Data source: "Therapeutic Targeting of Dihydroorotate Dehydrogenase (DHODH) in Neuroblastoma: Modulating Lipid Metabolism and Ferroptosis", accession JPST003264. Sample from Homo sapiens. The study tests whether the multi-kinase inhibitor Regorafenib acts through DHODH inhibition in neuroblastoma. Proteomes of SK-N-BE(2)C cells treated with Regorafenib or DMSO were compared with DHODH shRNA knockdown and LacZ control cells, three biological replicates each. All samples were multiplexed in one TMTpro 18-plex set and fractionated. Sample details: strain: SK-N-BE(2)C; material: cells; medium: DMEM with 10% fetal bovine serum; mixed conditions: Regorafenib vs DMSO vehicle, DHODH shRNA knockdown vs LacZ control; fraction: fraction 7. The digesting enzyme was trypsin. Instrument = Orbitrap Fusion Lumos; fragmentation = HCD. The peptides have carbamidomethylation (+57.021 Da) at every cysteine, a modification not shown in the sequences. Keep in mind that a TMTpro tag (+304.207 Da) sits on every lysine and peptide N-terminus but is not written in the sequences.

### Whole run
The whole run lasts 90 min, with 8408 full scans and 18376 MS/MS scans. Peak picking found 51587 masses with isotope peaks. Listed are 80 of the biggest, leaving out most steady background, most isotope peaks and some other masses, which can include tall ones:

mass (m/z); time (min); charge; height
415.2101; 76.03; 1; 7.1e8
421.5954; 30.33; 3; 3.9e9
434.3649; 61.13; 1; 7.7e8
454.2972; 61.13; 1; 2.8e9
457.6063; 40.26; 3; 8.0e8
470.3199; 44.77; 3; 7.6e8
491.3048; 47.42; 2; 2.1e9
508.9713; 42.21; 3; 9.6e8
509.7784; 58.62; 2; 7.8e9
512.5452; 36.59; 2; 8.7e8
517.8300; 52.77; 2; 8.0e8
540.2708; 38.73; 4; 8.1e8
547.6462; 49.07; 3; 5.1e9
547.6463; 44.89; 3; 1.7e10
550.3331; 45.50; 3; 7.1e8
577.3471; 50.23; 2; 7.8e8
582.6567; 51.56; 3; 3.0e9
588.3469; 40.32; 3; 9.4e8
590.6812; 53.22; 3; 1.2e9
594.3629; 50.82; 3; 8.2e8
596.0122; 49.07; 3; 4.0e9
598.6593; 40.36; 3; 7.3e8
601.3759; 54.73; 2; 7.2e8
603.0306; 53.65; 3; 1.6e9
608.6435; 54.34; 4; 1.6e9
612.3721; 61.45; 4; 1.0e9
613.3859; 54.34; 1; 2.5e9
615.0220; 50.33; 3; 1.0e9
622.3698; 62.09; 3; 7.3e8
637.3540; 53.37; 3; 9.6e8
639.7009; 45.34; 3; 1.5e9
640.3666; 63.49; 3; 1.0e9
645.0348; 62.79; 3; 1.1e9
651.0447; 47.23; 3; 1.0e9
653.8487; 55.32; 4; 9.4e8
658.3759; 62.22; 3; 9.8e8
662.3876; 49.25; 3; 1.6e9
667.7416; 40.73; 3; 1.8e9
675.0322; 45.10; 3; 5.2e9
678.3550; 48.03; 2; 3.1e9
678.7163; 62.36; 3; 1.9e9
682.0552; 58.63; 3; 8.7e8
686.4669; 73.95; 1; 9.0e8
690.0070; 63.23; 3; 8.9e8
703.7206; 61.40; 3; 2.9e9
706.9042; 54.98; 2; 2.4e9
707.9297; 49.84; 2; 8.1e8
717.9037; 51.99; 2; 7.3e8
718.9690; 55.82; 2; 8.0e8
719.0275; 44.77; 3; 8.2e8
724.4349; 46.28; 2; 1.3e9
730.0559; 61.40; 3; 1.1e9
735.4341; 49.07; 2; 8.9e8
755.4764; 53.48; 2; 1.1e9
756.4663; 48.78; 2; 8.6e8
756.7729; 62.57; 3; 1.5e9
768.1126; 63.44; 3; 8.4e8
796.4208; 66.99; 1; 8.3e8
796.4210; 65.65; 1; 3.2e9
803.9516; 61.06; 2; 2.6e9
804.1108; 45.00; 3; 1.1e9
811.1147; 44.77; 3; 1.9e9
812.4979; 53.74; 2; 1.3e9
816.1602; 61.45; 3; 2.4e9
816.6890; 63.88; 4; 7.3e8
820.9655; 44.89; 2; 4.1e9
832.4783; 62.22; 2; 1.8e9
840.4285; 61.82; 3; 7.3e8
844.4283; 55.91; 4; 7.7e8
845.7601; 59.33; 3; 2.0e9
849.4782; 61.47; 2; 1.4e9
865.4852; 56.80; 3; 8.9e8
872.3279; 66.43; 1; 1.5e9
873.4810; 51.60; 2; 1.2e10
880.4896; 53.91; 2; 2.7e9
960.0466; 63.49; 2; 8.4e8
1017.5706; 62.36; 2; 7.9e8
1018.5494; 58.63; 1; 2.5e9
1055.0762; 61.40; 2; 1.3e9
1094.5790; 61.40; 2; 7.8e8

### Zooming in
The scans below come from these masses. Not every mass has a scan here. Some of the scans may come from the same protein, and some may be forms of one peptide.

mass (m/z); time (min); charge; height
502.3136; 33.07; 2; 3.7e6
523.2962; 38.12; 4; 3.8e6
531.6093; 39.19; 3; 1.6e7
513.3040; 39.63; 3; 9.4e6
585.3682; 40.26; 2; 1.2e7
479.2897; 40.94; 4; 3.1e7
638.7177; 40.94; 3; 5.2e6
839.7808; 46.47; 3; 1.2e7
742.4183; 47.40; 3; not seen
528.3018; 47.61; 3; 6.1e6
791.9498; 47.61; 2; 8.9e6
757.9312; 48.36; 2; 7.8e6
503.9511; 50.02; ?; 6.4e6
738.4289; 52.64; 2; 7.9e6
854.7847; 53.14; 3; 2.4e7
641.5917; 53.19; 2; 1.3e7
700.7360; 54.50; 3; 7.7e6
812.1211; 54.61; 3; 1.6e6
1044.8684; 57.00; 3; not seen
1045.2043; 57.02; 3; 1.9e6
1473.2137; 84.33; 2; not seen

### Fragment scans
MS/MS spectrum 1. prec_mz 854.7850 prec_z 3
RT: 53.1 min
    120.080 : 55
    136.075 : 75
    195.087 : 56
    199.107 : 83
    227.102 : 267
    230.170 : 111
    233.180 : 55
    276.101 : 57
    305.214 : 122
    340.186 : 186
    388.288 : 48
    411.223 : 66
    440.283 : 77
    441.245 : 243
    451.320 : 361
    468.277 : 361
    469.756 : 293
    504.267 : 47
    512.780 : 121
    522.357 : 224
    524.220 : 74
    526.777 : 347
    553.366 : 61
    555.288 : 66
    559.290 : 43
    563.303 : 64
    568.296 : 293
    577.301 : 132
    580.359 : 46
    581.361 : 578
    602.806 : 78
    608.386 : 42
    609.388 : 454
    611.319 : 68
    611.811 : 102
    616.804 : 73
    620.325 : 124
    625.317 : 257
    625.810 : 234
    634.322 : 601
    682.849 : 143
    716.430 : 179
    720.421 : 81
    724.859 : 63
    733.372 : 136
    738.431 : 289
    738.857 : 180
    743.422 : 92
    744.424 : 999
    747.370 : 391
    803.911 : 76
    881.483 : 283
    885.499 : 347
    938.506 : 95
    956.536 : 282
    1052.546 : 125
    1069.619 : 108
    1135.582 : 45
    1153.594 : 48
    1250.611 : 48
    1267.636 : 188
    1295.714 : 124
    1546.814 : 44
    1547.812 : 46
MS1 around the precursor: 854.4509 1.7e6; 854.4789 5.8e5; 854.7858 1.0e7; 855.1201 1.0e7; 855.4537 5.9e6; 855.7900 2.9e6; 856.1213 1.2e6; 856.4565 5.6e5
Peaks accounted for: {"imm F": 120.080, "imm Y": 136.075, "HG internal": 195.087, "PE-CO internal": 199.107, "PE internal": 227.102, "whole tag": 305.214, "PEL internal": 340.186, "PELA internal": 411.223, "a1": 440.283, "b4++": 441.245, "y1": 451.320, "b1": 468.277, "b5++": 469.756, "y2": 522.357, "b6++": 526.777, "a2": 553.366, "b7-H2O++": 568.296, "b7++": 577.301, "b2": 581.361, "y3": 609.388, "b8-H2O++": 625.317, "b8-NH3++": 625.810, "b8++": 634.322, "b9++": 682.849, "a3": 716.430, "y4-H2O": 720.421, "y4": 738.431, "b10-NH3++": 738.857, "b3": 744.424, "b10++": 747.370, "b11++": 803.911, "b4": 881.483, "y5": 885.499, "b5": 938.506, "y6": 956.536, "b6": 1052.546, "y7": 1069.619, "b7-H2O": 1135.582, "b7": 1153.594, "b8-NH3": 1250.611, "b8": 1267.636, "y9": 1295.714}
Candidate: YLYHGNTNPELAFESAK, confident

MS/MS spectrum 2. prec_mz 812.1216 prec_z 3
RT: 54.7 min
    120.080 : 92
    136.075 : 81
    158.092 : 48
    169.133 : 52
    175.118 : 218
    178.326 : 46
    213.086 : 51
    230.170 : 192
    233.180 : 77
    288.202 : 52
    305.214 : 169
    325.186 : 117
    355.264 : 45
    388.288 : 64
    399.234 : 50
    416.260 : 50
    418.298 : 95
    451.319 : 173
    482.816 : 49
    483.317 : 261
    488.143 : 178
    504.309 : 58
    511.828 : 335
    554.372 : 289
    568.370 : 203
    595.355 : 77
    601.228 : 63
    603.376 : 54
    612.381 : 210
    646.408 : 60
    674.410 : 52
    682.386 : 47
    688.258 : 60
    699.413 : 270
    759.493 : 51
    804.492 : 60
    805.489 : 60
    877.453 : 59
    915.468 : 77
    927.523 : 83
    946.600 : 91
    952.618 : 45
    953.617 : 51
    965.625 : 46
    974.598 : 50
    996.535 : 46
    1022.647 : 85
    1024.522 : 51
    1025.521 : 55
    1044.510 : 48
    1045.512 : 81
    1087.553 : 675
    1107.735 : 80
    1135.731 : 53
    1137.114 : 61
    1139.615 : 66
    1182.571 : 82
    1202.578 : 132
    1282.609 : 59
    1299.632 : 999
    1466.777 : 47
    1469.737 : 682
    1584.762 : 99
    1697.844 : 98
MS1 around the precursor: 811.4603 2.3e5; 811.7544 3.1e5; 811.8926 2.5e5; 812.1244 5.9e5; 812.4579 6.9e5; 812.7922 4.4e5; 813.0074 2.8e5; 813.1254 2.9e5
Peaks accounted for: {"y1-NH3": 158.092, "y1": 175.118, "PD internal": 213.086, "y2": 288.202, "whole tag": 305.214, "PVQ internal": 325.186, "y3-NH3": 399.234, "y3": 416.260, "b3++": 483.317, "PDCD internal": 488.143, "b4++": 511.828, "b5++": 568.370, "y5-NH3": 595.355, "PDCDI internal": 601.228, "y5": 612.381, "b7++": 674.410, "y6-NH3": 682.386, "PDCDIS internal": 688.258, "y6": 699.413, "y8": 927.523, "b3": 965.625, "b4": 1022.647, "y9": 1087.553, "a5": 1107.735, "b5": 1135.731, "y10": 1202.578, "y11-NH3": 1282.609, "y11": 1299.632, "y13": 1469.737, "y14": 1584.762, "y15": 1697.844}
Candidate: KLDGIPDCDISPVQIR, confident

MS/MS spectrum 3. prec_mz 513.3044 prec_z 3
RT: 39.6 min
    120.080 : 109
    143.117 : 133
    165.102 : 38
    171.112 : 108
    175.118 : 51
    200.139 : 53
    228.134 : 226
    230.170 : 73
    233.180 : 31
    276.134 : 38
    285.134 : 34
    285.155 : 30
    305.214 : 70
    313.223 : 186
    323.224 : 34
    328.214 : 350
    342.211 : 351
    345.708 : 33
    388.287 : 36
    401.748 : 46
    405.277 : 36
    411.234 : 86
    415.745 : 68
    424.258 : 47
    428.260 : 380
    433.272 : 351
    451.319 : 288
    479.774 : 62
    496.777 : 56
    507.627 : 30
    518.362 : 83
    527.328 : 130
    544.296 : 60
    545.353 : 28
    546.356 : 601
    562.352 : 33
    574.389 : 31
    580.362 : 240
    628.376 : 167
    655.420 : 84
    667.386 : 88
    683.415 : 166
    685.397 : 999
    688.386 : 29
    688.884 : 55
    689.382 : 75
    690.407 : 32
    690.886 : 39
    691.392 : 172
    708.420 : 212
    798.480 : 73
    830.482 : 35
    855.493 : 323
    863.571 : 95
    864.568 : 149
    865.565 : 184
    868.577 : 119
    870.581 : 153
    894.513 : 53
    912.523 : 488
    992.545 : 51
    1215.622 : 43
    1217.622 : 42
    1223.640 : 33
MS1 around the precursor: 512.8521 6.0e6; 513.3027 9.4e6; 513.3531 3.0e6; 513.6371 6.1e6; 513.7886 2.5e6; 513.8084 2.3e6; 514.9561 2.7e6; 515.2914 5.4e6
Peaks accounted for: {"imm F": 120.080, "FQ internal": 276.134, "HF internal": 285.134, "whole tag": 305.214, "b3++": 342.211, "y3-H2O++": 345.708, "a1": 405.277, "b4++": 415.745, "b1": 433.272, "y1": 451.319, "b5++": 479.774, "y5++": 496.777, "prec-NH3+++": 507.627, "a2": 518.362, "b6++": 544.296, "b2": 546.356, "y2-H2O": 562.352, "y2": 580.362, "a3": 655.420, "b3": 683.415, "y3-H2O": 690.407, "y3-NH3": 691.392, "y3": 708.420, "b4": 830.482, "y4": 855.493, "y5": 992.545}
Candidate: QLHFQEK, confident

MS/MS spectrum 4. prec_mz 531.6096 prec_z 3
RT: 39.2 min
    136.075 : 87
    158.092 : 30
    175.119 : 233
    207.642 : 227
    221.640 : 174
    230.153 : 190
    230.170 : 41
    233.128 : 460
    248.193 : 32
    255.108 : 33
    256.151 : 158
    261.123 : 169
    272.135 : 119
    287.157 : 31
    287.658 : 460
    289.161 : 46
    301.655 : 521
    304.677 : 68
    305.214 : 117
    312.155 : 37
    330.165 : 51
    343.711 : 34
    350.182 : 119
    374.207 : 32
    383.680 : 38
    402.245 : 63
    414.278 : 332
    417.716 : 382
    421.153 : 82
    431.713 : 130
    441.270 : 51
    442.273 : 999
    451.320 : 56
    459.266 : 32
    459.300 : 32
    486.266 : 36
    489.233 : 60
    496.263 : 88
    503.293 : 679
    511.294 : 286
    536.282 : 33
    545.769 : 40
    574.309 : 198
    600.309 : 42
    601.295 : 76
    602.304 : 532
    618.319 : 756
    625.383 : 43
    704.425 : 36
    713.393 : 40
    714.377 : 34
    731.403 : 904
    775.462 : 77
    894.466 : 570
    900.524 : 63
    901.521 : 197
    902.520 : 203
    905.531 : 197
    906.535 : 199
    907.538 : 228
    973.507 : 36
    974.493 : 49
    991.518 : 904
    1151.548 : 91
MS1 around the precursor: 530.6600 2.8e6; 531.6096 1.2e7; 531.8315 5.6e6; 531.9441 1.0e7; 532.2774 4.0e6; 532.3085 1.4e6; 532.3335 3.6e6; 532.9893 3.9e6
Peaks accounted for: {"imm Y": 136.075, "y1-NH3": 158.092, "y1": 175.119, "b1++": 221.640, "PY-CO internal": 233.128, "PY internal": 261.123, "y2-NH3": 272.135, "y2": 289.161, "b2++": 301.655, "whole tag": 305.214, "LDT-H2O internal": 312.155, "LDT internal": 330.165, "b3++": 350.182, "PYL internal": 374.207, "y3": 402.245, "a1": 414.278, "CPY internal": 421.153, "b4++": 431.713, "b1": 442.273, "y4-NH3": 486.266, "PYLD internal": 489.233, "y8++": 496.263, "y4": 503.293, "b6++": 545.769, "a2": 574.309, "y5-H2O": 600.309, "y5-NH3": 601.295, "b2": 602.304, "y5": 618.319, "y6-H2O": 713.393, "y6-NH3": 714.377, "y6": 731.403, "y7": 894.466, "y8-H2O": 973.507, "y8-NH3": 974.493, "y8": 991.518, "y9": 1151.548}
Candidate: HCPYLDTINR, confident

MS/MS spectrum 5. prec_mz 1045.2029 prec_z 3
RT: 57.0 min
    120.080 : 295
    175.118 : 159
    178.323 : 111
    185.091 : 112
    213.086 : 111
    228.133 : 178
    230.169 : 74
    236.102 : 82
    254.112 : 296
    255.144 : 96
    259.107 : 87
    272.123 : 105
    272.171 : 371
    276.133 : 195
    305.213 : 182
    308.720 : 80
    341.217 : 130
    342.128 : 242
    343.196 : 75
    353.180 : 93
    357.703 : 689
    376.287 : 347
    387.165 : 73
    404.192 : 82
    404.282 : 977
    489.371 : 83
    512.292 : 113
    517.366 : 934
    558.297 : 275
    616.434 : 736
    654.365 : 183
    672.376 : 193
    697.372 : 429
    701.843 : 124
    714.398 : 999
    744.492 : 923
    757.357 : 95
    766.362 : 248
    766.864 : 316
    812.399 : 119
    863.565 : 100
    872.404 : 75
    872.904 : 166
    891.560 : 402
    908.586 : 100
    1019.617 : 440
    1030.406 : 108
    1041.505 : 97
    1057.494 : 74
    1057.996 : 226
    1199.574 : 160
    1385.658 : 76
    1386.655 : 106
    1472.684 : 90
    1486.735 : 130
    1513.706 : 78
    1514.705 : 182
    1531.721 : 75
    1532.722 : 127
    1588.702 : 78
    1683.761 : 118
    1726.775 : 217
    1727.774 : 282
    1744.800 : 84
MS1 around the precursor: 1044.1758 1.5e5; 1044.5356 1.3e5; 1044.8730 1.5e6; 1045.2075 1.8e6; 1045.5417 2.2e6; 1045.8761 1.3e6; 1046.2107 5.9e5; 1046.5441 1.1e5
Peaks accounted for: {"imm F": 120.080, "y1": 175.118, "PS internal": 185.091, "PD internal": 213.086, "VQ internal": 228.133, "PSS-H2O internal": 254.112, "y2-NH3": 255.144, "PSS internal": 272.123, "y2": 272.171, "QF internal": 276.133, "whole tag": 305.213, "IVQ internal": 341.217, "PDE internal": 342.128, "y6++": 357.703, "a1": 376.287, "QFQ internal": 404.192, "b1": 404.282, "a2": 489.371, "y4-NH3": 512.292, "b2": 517.366, "b3": 616.434, "y6-NH3": 697.372, "y12++": 701.843, "y6": 714.398, "b4": 744.492, "y13-H2O++": 757.357, "y13++": 766.362, "y13++ isotope": 766.864, "y7-NH3": 812.399, "a5": 863.565, "y15++": 872.404, "y15++ isotope": 872.904, "b5": 891.560, "b6": 1019.617, "y9-NH3": 1041.505, "y19++": 1057.494, "y19++ isotope": 1057.996, "y11-NH3": 1199.574, "y12-NH3": 1385.658, "y12-NH3 isotope": 1386.655, "y13-H2O": 1513.706, "y13-NH3": 1514.705, "y13": 1531.721, "y13 isotope": 1532.722, "y15-NH3": 1726.775, "y15-NH3 isotope": 1727.774}
Candidate: VIVQFQPSSVPDEWGTTQDGQTRPR selected as M+1, fairly confident

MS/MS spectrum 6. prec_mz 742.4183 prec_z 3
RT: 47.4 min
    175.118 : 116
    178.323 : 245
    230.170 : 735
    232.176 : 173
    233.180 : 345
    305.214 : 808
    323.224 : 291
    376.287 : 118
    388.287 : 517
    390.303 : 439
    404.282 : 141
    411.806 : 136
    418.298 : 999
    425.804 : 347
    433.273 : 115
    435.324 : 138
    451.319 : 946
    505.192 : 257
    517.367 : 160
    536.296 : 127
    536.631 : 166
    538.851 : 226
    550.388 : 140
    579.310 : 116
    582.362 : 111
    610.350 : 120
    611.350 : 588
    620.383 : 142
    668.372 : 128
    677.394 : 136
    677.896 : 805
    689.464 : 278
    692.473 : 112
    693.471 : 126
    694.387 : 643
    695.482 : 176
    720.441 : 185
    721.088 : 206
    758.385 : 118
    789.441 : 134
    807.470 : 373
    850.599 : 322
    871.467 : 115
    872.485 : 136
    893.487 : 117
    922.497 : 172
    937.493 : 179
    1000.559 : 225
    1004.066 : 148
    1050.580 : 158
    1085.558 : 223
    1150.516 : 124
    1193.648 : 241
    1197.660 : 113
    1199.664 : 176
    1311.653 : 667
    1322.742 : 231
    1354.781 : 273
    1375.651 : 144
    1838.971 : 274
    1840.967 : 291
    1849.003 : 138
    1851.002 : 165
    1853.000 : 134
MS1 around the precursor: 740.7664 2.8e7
Peaks accounted for: {"whole tag": 305.214, "a1": 390.303, "b1": 418.298, "b2++": 425.804, "y1": 451.319, "PEYD internal": 505.192, "b4++": 538.851, "y2": 611.350, "b5++": 620.383, "b6++": 677.896, "y3-CH4SO": 694.387, "prec-CH4SO+++": 721.088, "y3": 758.385, "y4-CH4SO": 807.470, "b2": 850.599, "y4": 871.467, "y5-CH4SO": 922.497, "y6-CH4SO": 1085.558, "y8-CH4SO": 1311.653, "b6": 1354.781, "y8": 1375.651}
Candidate: LKPEYDIM[+15.9949]CK, confident

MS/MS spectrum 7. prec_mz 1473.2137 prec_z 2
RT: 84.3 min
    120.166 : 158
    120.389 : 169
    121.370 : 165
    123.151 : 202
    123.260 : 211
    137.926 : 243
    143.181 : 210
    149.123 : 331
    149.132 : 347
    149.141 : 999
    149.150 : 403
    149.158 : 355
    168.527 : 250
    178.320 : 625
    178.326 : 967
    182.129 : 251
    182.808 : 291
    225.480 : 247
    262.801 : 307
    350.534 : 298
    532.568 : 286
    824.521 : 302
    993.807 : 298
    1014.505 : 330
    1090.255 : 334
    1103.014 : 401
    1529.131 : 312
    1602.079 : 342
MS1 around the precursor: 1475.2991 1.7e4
Peaks accounted for: -
Candidate: unknown

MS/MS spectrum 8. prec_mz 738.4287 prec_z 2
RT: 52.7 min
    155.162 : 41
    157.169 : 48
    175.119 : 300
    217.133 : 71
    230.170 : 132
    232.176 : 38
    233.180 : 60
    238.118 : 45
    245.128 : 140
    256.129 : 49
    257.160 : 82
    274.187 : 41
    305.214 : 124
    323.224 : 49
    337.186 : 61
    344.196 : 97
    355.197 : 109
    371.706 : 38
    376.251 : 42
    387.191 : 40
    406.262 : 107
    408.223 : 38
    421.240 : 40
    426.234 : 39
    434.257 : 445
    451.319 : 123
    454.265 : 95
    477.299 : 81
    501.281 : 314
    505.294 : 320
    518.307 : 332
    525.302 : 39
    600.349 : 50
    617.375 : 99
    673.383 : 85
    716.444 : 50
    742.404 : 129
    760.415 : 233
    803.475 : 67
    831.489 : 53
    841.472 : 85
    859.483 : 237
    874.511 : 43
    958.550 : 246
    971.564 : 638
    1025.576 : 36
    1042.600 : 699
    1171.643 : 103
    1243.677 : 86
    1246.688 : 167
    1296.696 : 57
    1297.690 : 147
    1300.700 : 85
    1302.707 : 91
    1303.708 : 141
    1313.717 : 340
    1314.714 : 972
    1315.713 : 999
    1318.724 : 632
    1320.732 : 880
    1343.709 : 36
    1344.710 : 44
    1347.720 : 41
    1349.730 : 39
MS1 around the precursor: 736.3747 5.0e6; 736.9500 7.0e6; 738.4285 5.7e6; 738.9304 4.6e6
Peaks accounted for: {"y1": 175.119, "PF-CO internal": 217.133, "PAS-H2O internal": 238.118, "PF internal": 245.128, "PAS internal": 256.129, "y2-NH3": 257.160, "y2": 274.187, "whole tag": 305.214, "VPF internal": 344.196, "PASV internal": 355.197, "a1": 406.262, "b1": 434.257, "PASVV internal": 454.265, "a2": 477.299, "y4-NH3": 501.281, "b2": 505.294, "y4": 518.307, "y5-NH3": 600.349, "y5": 617.375, "b4": 673.383, "y6": 716.444, "b5-H2O": 742.404, "b5": 760.415, "y7": 803.475, "a6": 831.489, "b6-H2O": 841.472, "b6": 859.483, "y8": 874.511, "b7": 958.550, "y9": 971.564, "y10-NH3": 1025.576, "y10": 1042.600}
Candidate: EAPASVVPFVR, confident

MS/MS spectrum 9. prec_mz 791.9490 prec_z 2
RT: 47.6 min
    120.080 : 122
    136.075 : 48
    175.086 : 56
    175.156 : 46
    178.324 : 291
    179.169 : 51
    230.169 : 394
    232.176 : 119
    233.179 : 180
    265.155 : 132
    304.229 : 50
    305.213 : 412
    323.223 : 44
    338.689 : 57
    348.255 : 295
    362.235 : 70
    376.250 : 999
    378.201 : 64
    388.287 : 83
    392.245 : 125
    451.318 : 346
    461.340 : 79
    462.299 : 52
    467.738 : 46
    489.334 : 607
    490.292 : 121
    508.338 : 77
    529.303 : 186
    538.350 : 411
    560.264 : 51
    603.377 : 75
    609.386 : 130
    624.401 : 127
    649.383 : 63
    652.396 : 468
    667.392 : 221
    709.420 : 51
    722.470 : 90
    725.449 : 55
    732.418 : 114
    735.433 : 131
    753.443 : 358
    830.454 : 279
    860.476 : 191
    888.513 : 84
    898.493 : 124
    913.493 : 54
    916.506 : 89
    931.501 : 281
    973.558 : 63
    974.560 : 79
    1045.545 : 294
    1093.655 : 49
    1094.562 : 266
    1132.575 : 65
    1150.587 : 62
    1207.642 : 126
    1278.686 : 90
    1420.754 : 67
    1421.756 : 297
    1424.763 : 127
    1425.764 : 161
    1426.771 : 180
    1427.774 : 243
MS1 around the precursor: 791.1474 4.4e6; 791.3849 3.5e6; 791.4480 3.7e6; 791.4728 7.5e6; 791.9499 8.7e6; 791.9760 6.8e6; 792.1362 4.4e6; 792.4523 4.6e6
Peaks accounted for: {"imm Y": 136.075, "whole tag": 305.213, "a1": 348.255, "b1": 376.250, "LYT internal": 378.201, "y1": 451.318, "a2": 461.340, "b2": 489.334, "y2": 538.350, "a3": 624.401, "y3-H2O": 649.383, "b3": 652.396, "y3": 667.392, "a4": 725.449, "b4-H2O": 735.433, "b4": 753.443, "y4": 830.454, "a5": 888.513, "b5-H2O": 898.493, "y5-H2O": 913.493, "b5": 916.506, "y5": 931.501, "b6": 1045.545, "y6": 1094.562, "b7": 1132.575, "y7": 1207.642}
Candidate: ALYTYESK, confident

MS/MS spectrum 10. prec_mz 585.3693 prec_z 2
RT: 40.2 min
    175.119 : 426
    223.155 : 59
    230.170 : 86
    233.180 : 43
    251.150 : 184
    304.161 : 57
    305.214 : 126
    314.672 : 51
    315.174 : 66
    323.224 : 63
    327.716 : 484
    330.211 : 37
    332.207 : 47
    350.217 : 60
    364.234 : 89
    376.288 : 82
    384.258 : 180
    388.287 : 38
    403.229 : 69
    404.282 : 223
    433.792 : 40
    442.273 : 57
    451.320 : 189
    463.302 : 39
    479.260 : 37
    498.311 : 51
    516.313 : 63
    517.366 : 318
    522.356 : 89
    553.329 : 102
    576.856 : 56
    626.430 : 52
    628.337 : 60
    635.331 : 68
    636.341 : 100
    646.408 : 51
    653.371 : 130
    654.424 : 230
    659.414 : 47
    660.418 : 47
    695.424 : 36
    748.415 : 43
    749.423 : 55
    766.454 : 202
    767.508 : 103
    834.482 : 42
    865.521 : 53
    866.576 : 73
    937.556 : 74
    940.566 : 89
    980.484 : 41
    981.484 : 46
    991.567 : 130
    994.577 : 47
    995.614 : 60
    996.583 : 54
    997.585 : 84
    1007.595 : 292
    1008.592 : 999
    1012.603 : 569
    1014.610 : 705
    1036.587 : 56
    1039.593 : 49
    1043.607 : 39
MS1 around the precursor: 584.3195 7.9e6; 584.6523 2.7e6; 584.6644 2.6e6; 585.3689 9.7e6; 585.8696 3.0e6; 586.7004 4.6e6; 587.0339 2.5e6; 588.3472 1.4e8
Peaks accounted for: {"y1": 175.119, "y2": 304.161, "whole tag": 305.214, "HLV internal": 350.217, "IHL internal": 364.234, "a1": 376.288, "b4++": 384.258, "y3": 403.229, "b1": 404.282, "b5++": 433.792, "IHLV internal": 463.302, "HLVE internal": 479.260, "b6++": 498.311, "y4": 516.313, "b2": 517.366, "prec-NH3++": 576.856, "a3": 626.430, "y5-NH3": 636.341, "y5": 653.371, "b3": 654.424, "y6-NH3": 749.423, "y6": 766.454, "b4": 767.508, "b5": 866.576, "b6": 995.614}
Candidate: VIHLVER, confident

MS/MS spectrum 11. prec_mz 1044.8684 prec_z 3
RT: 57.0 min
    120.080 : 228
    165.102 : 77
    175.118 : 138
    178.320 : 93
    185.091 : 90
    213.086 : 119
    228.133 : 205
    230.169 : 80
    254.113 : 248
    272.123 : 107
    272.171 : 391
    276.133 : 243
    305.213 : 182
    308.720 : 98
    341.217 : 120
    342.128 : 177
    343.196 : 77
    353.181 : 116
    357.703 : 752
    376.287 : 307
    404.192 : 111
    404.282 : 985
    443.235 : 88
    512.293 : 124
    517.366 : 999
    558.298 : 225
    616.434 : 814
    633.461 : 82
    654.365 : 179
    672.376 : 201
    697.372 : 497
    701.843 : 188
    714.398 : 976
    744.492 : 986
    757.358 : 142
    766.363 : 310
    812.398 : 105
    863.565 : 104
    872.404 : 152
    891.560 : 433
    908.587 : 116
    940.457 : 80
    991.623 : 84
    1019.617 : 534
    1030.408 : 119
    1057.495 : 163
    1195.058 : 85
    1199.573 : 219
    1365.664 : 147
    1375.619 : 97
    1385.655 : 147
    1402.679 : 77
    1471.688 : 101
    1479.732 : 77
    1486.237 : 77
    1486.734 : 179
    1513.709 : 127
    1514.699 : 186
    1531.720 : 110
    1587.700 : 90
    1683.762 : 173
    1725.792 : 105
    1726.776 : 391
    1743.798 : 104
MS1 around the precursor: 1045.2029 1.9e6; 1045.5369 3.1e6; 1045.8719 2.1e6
Peaks accounted for: {"imm F": 120.080, "y1": 175.118, "PS internal": 185.091, "PD internal": 213.086, "VQ internal": 228.133, "PSS-H2O internal": 254.113, "PSS internal": 272.123, "y2": 272.171, "QF internal": 276.133, "whole tag": 305.213, "IVQ internal": 341.217, "PDE internal": 342.128, "y6++": 357.703, "a1": 376.287, "QFQ internal": 404.192, "b1": 404.282, "GQTR internal": 443.235, "y4-NH3": 512.293, "b2": 517.366, "b3": 616.434, "y6-NH3": 697.372, "y12++": 701.843, "y6": 714.398, "b4": 744.492, "y13-H2O++": 757.358, "y13++": 766.363, "y7-NH3": 812.398, "a5": 863.565, "y15++": 872.404, "b5": 891.560, "y8-NH3": 940.457, "a6": 991.623, "b6": 1019.617, "y19++": 1057.495, "y21++": 1195.058, "y11-NH3": 1199.573, "y12-NH3": 1385.655, "y12": 1402.679, "b24++": 1479.732, "y13-H2O": 1513.709, "y13-NH3": 1514.699, "y13": 1531.720, "y15-H2O": 1725.792, "y15-NH3": 1726.776, "y15": 1743.798}
Candidate: VIVQFQPSSVPDEWGTTQDGQTRPR, confident

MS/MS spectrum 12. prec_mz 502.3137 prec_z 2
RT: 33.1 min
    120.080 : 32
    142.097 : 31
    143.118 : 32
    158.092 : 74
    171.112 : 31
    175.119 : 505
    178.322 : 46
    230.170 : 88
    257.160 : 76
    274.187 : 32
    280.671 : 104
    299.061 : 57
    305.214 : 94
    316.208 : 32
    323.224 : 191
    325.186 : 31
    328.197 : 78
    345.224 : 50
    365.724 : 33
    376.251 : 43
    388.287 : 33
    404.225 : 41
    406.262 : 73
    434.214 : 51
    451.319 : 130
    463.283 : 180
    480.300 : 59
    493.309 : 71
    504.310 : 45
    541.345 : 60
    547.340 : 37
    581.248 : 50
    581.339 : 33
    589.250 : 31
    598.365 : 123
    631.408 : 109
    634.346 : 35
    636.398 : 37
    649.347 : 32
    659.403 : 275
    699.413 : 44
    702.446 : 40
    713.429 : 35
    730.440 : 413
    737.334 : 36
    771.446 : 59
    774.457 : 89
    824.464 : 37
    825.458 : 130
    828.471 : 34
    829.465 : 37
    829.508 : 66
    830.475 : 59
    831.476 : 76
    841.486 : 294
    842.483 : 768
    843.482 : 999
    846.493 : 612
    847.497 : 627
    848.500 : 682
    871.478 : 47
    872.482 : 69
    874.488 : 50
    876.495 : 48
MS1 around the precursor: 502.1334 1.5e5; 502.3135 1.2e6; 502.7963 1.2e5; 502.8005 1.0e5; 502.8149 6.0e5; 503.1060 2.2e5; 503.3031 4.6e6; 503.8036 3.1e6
Peaks accounted for: {"y1-NH3": 158.092, "y1": 175.119, "y2-NH3": 257.160, "y2": 274.187, "whole tag": 305.214, "GPVA internal": 325.186, "y3-NH3": 328.197, "y3": 345.224, "b1": 406.262, "b2": 463.283, "prec-H2O++": 493.309, "y5": 541.345, "y6-NH3": 581.339, "y6": 598.365, "a4": 631.408, "b4": 659.403, "a5": 702.446, "b5": 730.440, "b6": 829.508}
Candidate: TGPVAVR, confident

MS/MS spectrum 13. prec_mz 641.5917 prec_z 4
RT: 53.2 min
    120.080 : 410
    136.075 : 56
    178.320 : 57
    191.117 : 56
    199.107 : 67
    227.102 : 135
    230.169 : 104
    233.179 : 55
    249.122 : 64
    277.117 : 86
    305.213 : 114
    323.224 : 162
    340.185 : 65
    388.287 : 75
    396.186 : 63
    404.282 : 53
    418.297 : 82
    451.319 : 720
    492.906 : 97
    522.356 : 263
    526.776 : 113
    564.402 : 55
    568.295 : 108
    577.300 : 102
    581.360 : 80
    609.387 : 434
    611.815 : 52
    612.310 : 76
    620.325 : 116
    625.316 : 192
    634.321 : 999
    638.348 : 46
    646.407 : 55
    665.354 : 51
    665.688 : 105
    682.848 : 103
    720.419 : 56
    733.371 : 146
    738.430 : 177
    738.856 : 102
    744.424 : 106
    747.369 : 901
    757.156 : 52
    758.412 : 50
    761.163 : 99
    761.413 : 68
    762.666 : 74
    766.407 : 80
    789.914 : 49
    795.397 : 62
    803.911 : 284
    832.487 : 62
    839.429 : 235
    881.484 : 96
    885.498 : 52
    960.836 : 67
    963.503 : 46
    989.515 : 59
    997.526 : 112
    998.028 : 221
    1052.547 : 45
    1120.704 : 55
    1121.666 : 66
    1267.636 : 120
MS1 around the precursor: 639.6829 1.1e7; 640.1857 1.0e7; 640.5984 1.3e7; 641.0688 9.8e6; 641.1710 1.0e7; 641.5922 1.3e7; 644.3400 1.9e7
Peaks accounted for: {"imm F": 120.080, "imm Y": 136.075, "PE-CO internal": 199.107, "PE internal": 227.102, "FE-CO internal": 249.122, "FE internal": 277.117, "whole tag": 305.213, "PEL internal": 340.185, "y1": 451.319, "y2": 522.356, "b6++": 526.776, "b7-H2O++": 568.295, "b7++": 577.300, "b2": 581.360, "y3": 609.387, "b8-H2O++": 625.316, "b8++": 634.321, "b9++": 682.848, "y4-H2O": 720.419, "y4": 738.430, "b10-NH3++": 738.856, "b3": 744.424, "b10++": 747.369, "b11-NH3++": 795.397, "b11++": 803.911, "b12++": 839.429, "b4": 881.484, "y5": 885.498, "b6": 1052.547, "b8": 1267.636}
Candidate: YLYHGNTNPELAFESAK selected as M+1, confident

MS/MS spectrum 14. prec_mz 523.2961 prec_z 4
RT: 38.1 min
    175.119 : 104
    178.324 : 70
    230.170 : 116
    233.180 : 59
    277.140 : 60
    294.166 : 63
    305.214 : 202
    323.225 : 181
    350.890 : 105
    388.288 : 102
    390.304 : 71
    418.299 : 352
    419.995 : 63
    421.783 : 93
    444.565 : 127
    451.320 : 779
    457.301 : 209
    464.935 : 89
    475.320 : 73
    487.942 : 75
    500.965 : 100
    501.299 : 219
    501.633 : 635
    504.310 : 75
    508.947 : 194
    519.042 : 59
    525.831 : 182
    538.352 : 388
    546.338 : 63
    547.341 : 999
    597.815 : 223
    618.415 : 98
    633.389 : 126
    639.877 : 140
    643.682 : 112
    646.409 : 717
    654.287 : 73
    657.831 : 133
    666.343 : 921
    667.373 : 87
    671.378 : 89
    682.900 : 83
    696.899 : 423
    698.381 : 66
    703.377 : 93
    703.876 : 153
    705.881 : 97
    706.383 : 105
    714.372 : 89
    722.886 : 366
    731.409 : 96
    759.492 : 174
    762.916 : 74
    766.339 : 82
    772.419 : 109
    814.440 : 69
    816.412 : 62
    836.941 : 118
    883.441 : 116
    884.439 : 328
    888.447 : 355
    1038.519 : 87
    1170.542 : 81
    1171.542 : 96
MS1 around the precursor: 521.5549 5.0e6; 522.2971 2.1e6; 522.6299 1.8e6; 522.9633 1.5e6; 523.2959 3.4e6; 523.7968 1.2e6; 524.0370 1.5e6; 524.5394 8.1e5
Peaks accounted for: {"HR internal": 294.166, "whole tag": 305.214, "a1": 390.304, "b1": 418.299, "y8+++": 444.565, "y1": 451.320, "b9+++": 464.935, "prec-NH3++++": 519.042, "y2": 538.352, "b2": 547.341, "y7++": 597.815, "a3": 618.415, "b8++": 639.877, "b3": 646.409, "y8-NH3++": 657.831, "y8++": 666.343, "b9++": 696.899, "y3": 698.381, "y9-NH3++": 714.372, "y9++": 722.886, "b4": 759.492, "y10++": 772.419, "y11++": 836.941, "y6": 1038.519}
Candidate: IEVLHRPENCSK, confident

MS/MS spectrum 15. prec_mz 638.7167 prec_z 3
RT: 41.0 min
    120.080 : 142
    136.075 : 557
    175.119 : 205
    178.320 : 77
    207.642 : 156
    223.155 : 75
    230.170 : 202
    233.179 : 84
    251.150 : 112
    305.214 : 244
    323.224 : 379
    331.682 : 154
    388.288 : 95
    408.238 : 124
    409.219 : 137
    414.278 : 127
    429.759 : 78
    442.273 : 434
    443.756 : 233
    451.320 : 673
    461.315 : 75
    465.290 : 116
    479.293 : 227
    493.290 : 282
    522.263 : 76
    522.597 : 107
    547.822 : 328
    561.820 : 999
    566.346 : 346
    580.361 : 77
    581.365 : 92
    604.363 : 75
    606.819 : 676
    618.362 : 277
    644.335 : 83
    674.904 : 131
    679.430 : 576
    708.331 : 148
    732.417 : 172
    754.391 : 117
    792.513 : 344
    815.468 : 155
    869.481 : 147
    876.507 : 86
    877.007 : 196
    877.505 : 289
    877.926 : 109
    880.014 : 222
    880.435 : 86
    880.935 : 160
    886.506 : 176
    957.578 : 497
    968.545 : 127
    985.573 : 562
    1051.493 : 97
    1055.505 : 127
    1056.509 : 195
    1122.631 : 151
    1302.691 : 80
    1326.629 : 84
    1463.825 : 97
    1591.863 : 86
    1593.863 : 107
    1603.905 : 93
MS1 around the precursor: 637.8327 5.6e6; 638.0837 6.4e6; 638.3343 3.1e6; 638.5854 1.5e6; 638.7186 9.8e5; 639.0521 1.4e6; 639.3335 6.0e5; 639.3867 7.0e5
Peaks accounted for: {"HL-CO internal": 223.155, "HL internal": 251.150, "whole tag": 305.214, "b4++": 408.238, "b5++": 443.756, "y1": 451.320, "b1": 461.315, "y5++": 465.290, "b6++": 493.290, "b7++": 561.820, "y2": 566.346, "b8++": 618.362, "b9++": 674.904, "y3": 679.430, "b10++": 732.417, "y4": 792.513, "b4": 815.468, "b5-NH3": 869.481, "b5": 886.506, "prec++": 957.578, "b6-NH3": 968.545, "b6": 985.573, "b7": 1122.631, "b10": 1463.825}
Candidate: RQPEAVHLLDK, confident

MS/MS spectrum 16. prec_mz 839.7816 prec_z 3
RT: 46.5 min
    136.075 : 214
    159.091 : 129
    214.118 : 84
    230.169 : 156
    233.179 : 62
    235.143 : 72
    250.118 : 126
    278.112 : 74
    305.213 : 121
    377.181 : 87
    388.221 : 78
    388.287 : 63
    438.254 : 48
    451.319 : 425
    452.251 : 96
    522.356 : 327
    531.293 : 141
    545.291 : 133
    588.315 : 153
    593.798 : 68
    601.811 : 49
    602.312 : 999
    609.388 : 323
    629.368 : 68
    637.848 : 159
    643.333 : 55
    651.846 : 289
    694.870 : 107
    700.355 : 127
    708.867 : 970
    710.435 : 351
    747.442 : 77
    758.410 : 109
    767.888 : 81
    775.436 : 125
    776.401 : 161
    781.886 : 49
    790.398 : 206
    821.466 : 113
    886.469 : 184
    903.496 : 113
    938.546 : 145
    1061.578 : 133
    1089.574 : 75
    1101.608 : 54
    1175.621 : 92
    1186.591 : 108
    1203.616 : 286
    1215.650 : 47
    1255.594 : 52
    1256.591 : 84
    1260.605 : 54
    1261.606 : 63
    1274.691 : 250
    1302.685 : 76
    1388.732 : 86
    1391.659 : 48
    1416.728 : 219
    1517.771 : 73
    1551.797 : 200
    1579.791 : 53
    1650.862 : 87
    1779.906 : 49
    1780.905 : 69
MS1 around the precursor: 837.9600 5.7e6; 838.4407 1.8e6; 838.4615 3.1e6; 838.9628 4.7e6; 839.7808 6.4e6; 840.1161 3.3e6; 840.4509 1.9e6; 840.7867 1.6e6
Peaks accounted for: {"imm Y": 136.075, "imm W": 159.091, "NV internal": 214.118, "NY-CO internal": 250.118, "NY internal": 278.112, "whole tag": 305.213, "VNY internal": 377.181, "b4++": 388.221, "y1": 451.319, "b5++": 452.251, "y2": 522.356, "b6++": 545.291, "b7-NH3++": 593.798, "b7++": 602.312, "y3": 609.388, "b3-NH3": 629.368, "b8-NH3++": 643.333, "b8++": 651.846, "b9-NH3++": 700.355, "b9++": 708.867, "y4": 710.435, "a4": 747.442, "b4-NH3": 758.410, "b4": 775.436, "b10-NH3++": 781.886, "b10++": 790.398, "y5-H2O": 821.466, "b5-NH3": 886.469, "b5": 903.496, "y6": 938.546, "a6": 1061.578, "b6": 1089.574, "y7": 1101.608, "a7": 1175.621, "b7-NH3": 1186.591, "b7": 1203.616, "y8": 1215.650, "a8": 1274.691, "b8": 1302.685, "a9": 1388.732, "b9": 1416.728, "a10": 1551.797, "b10": 1579.791}
Candidate: NRAEQWNVNYVETSAK, confident

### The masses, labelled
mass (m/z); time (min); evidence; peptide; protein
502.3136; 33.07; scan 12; TGPVAVR; NUP205
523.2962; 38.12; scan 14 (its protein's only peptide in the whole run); IEVLHRPENCSK; FKBP7 (rests on one peptide)
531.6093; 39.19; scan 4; HCPYLDTINR; USP39
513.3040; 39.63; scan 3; QLHFQEK; SEC23IP
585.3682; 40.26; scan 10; VIHLVER; BAG6
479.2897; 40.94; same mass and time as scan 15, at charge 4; RQPEAVHLLDK; NUP205
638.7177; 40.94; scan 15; RQPEAVHLLDK; NUP205
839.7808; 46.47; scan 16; NRAEQWNVNYVETSAK; RALA
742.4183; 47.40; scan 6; LKPEYDIM[+15.9949]CK; OLA1
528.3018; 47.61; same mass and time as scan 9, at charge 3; ALYTYESK; NUP205
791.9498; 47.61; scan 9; ALYTYESK; NUP205
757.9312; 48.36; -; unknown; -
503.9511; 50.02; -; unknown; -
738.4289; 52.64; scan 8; EAPASVVPFVR; USP39
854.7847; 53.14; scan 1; YLYHGNTNPELAFESAK; NUP205
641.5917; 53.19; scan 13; YLYHGNTNPELAFESAK selected as M+1; NUP205
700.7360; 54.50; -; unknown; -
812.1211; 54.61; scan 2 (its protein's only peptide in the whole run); KLDGIPDCDISPVQIR; MIS12 (rests on one peptide)
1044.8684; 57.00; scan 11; VIVQFQPSSVPDEWGTTQDGQTRPR; SEC23IP
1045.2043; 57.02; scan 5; VIVQFQPSSVPDEWGTTQDGQTRPR selected as M+1; SEC23IP
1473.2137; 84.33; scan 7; unknown; -

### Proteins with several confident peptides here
- Scans 1, 9, 12, 13 and 15: 4 peptides of Nuclear pore complex protein Nup205 (NUP205, Q92621). These scans cover residues 31-41, 902-918, 1048-1054 and 1549-1556 of its 2012 residues.
- Scans 3, 5 and 11: 2 peptides of SEC23-interacting protein (SEC23IP, Q9Y6Y8). These scans cover residues 398-422 and 617-623 of its 1000 residues.
- Scans 4 and 8: 2 peptides of Ubiquitin carboxyl-terminal hydrolase 39 (USP39, Q53GS9). These scans cover residues 61-71 and 104-113 of its 565 residues.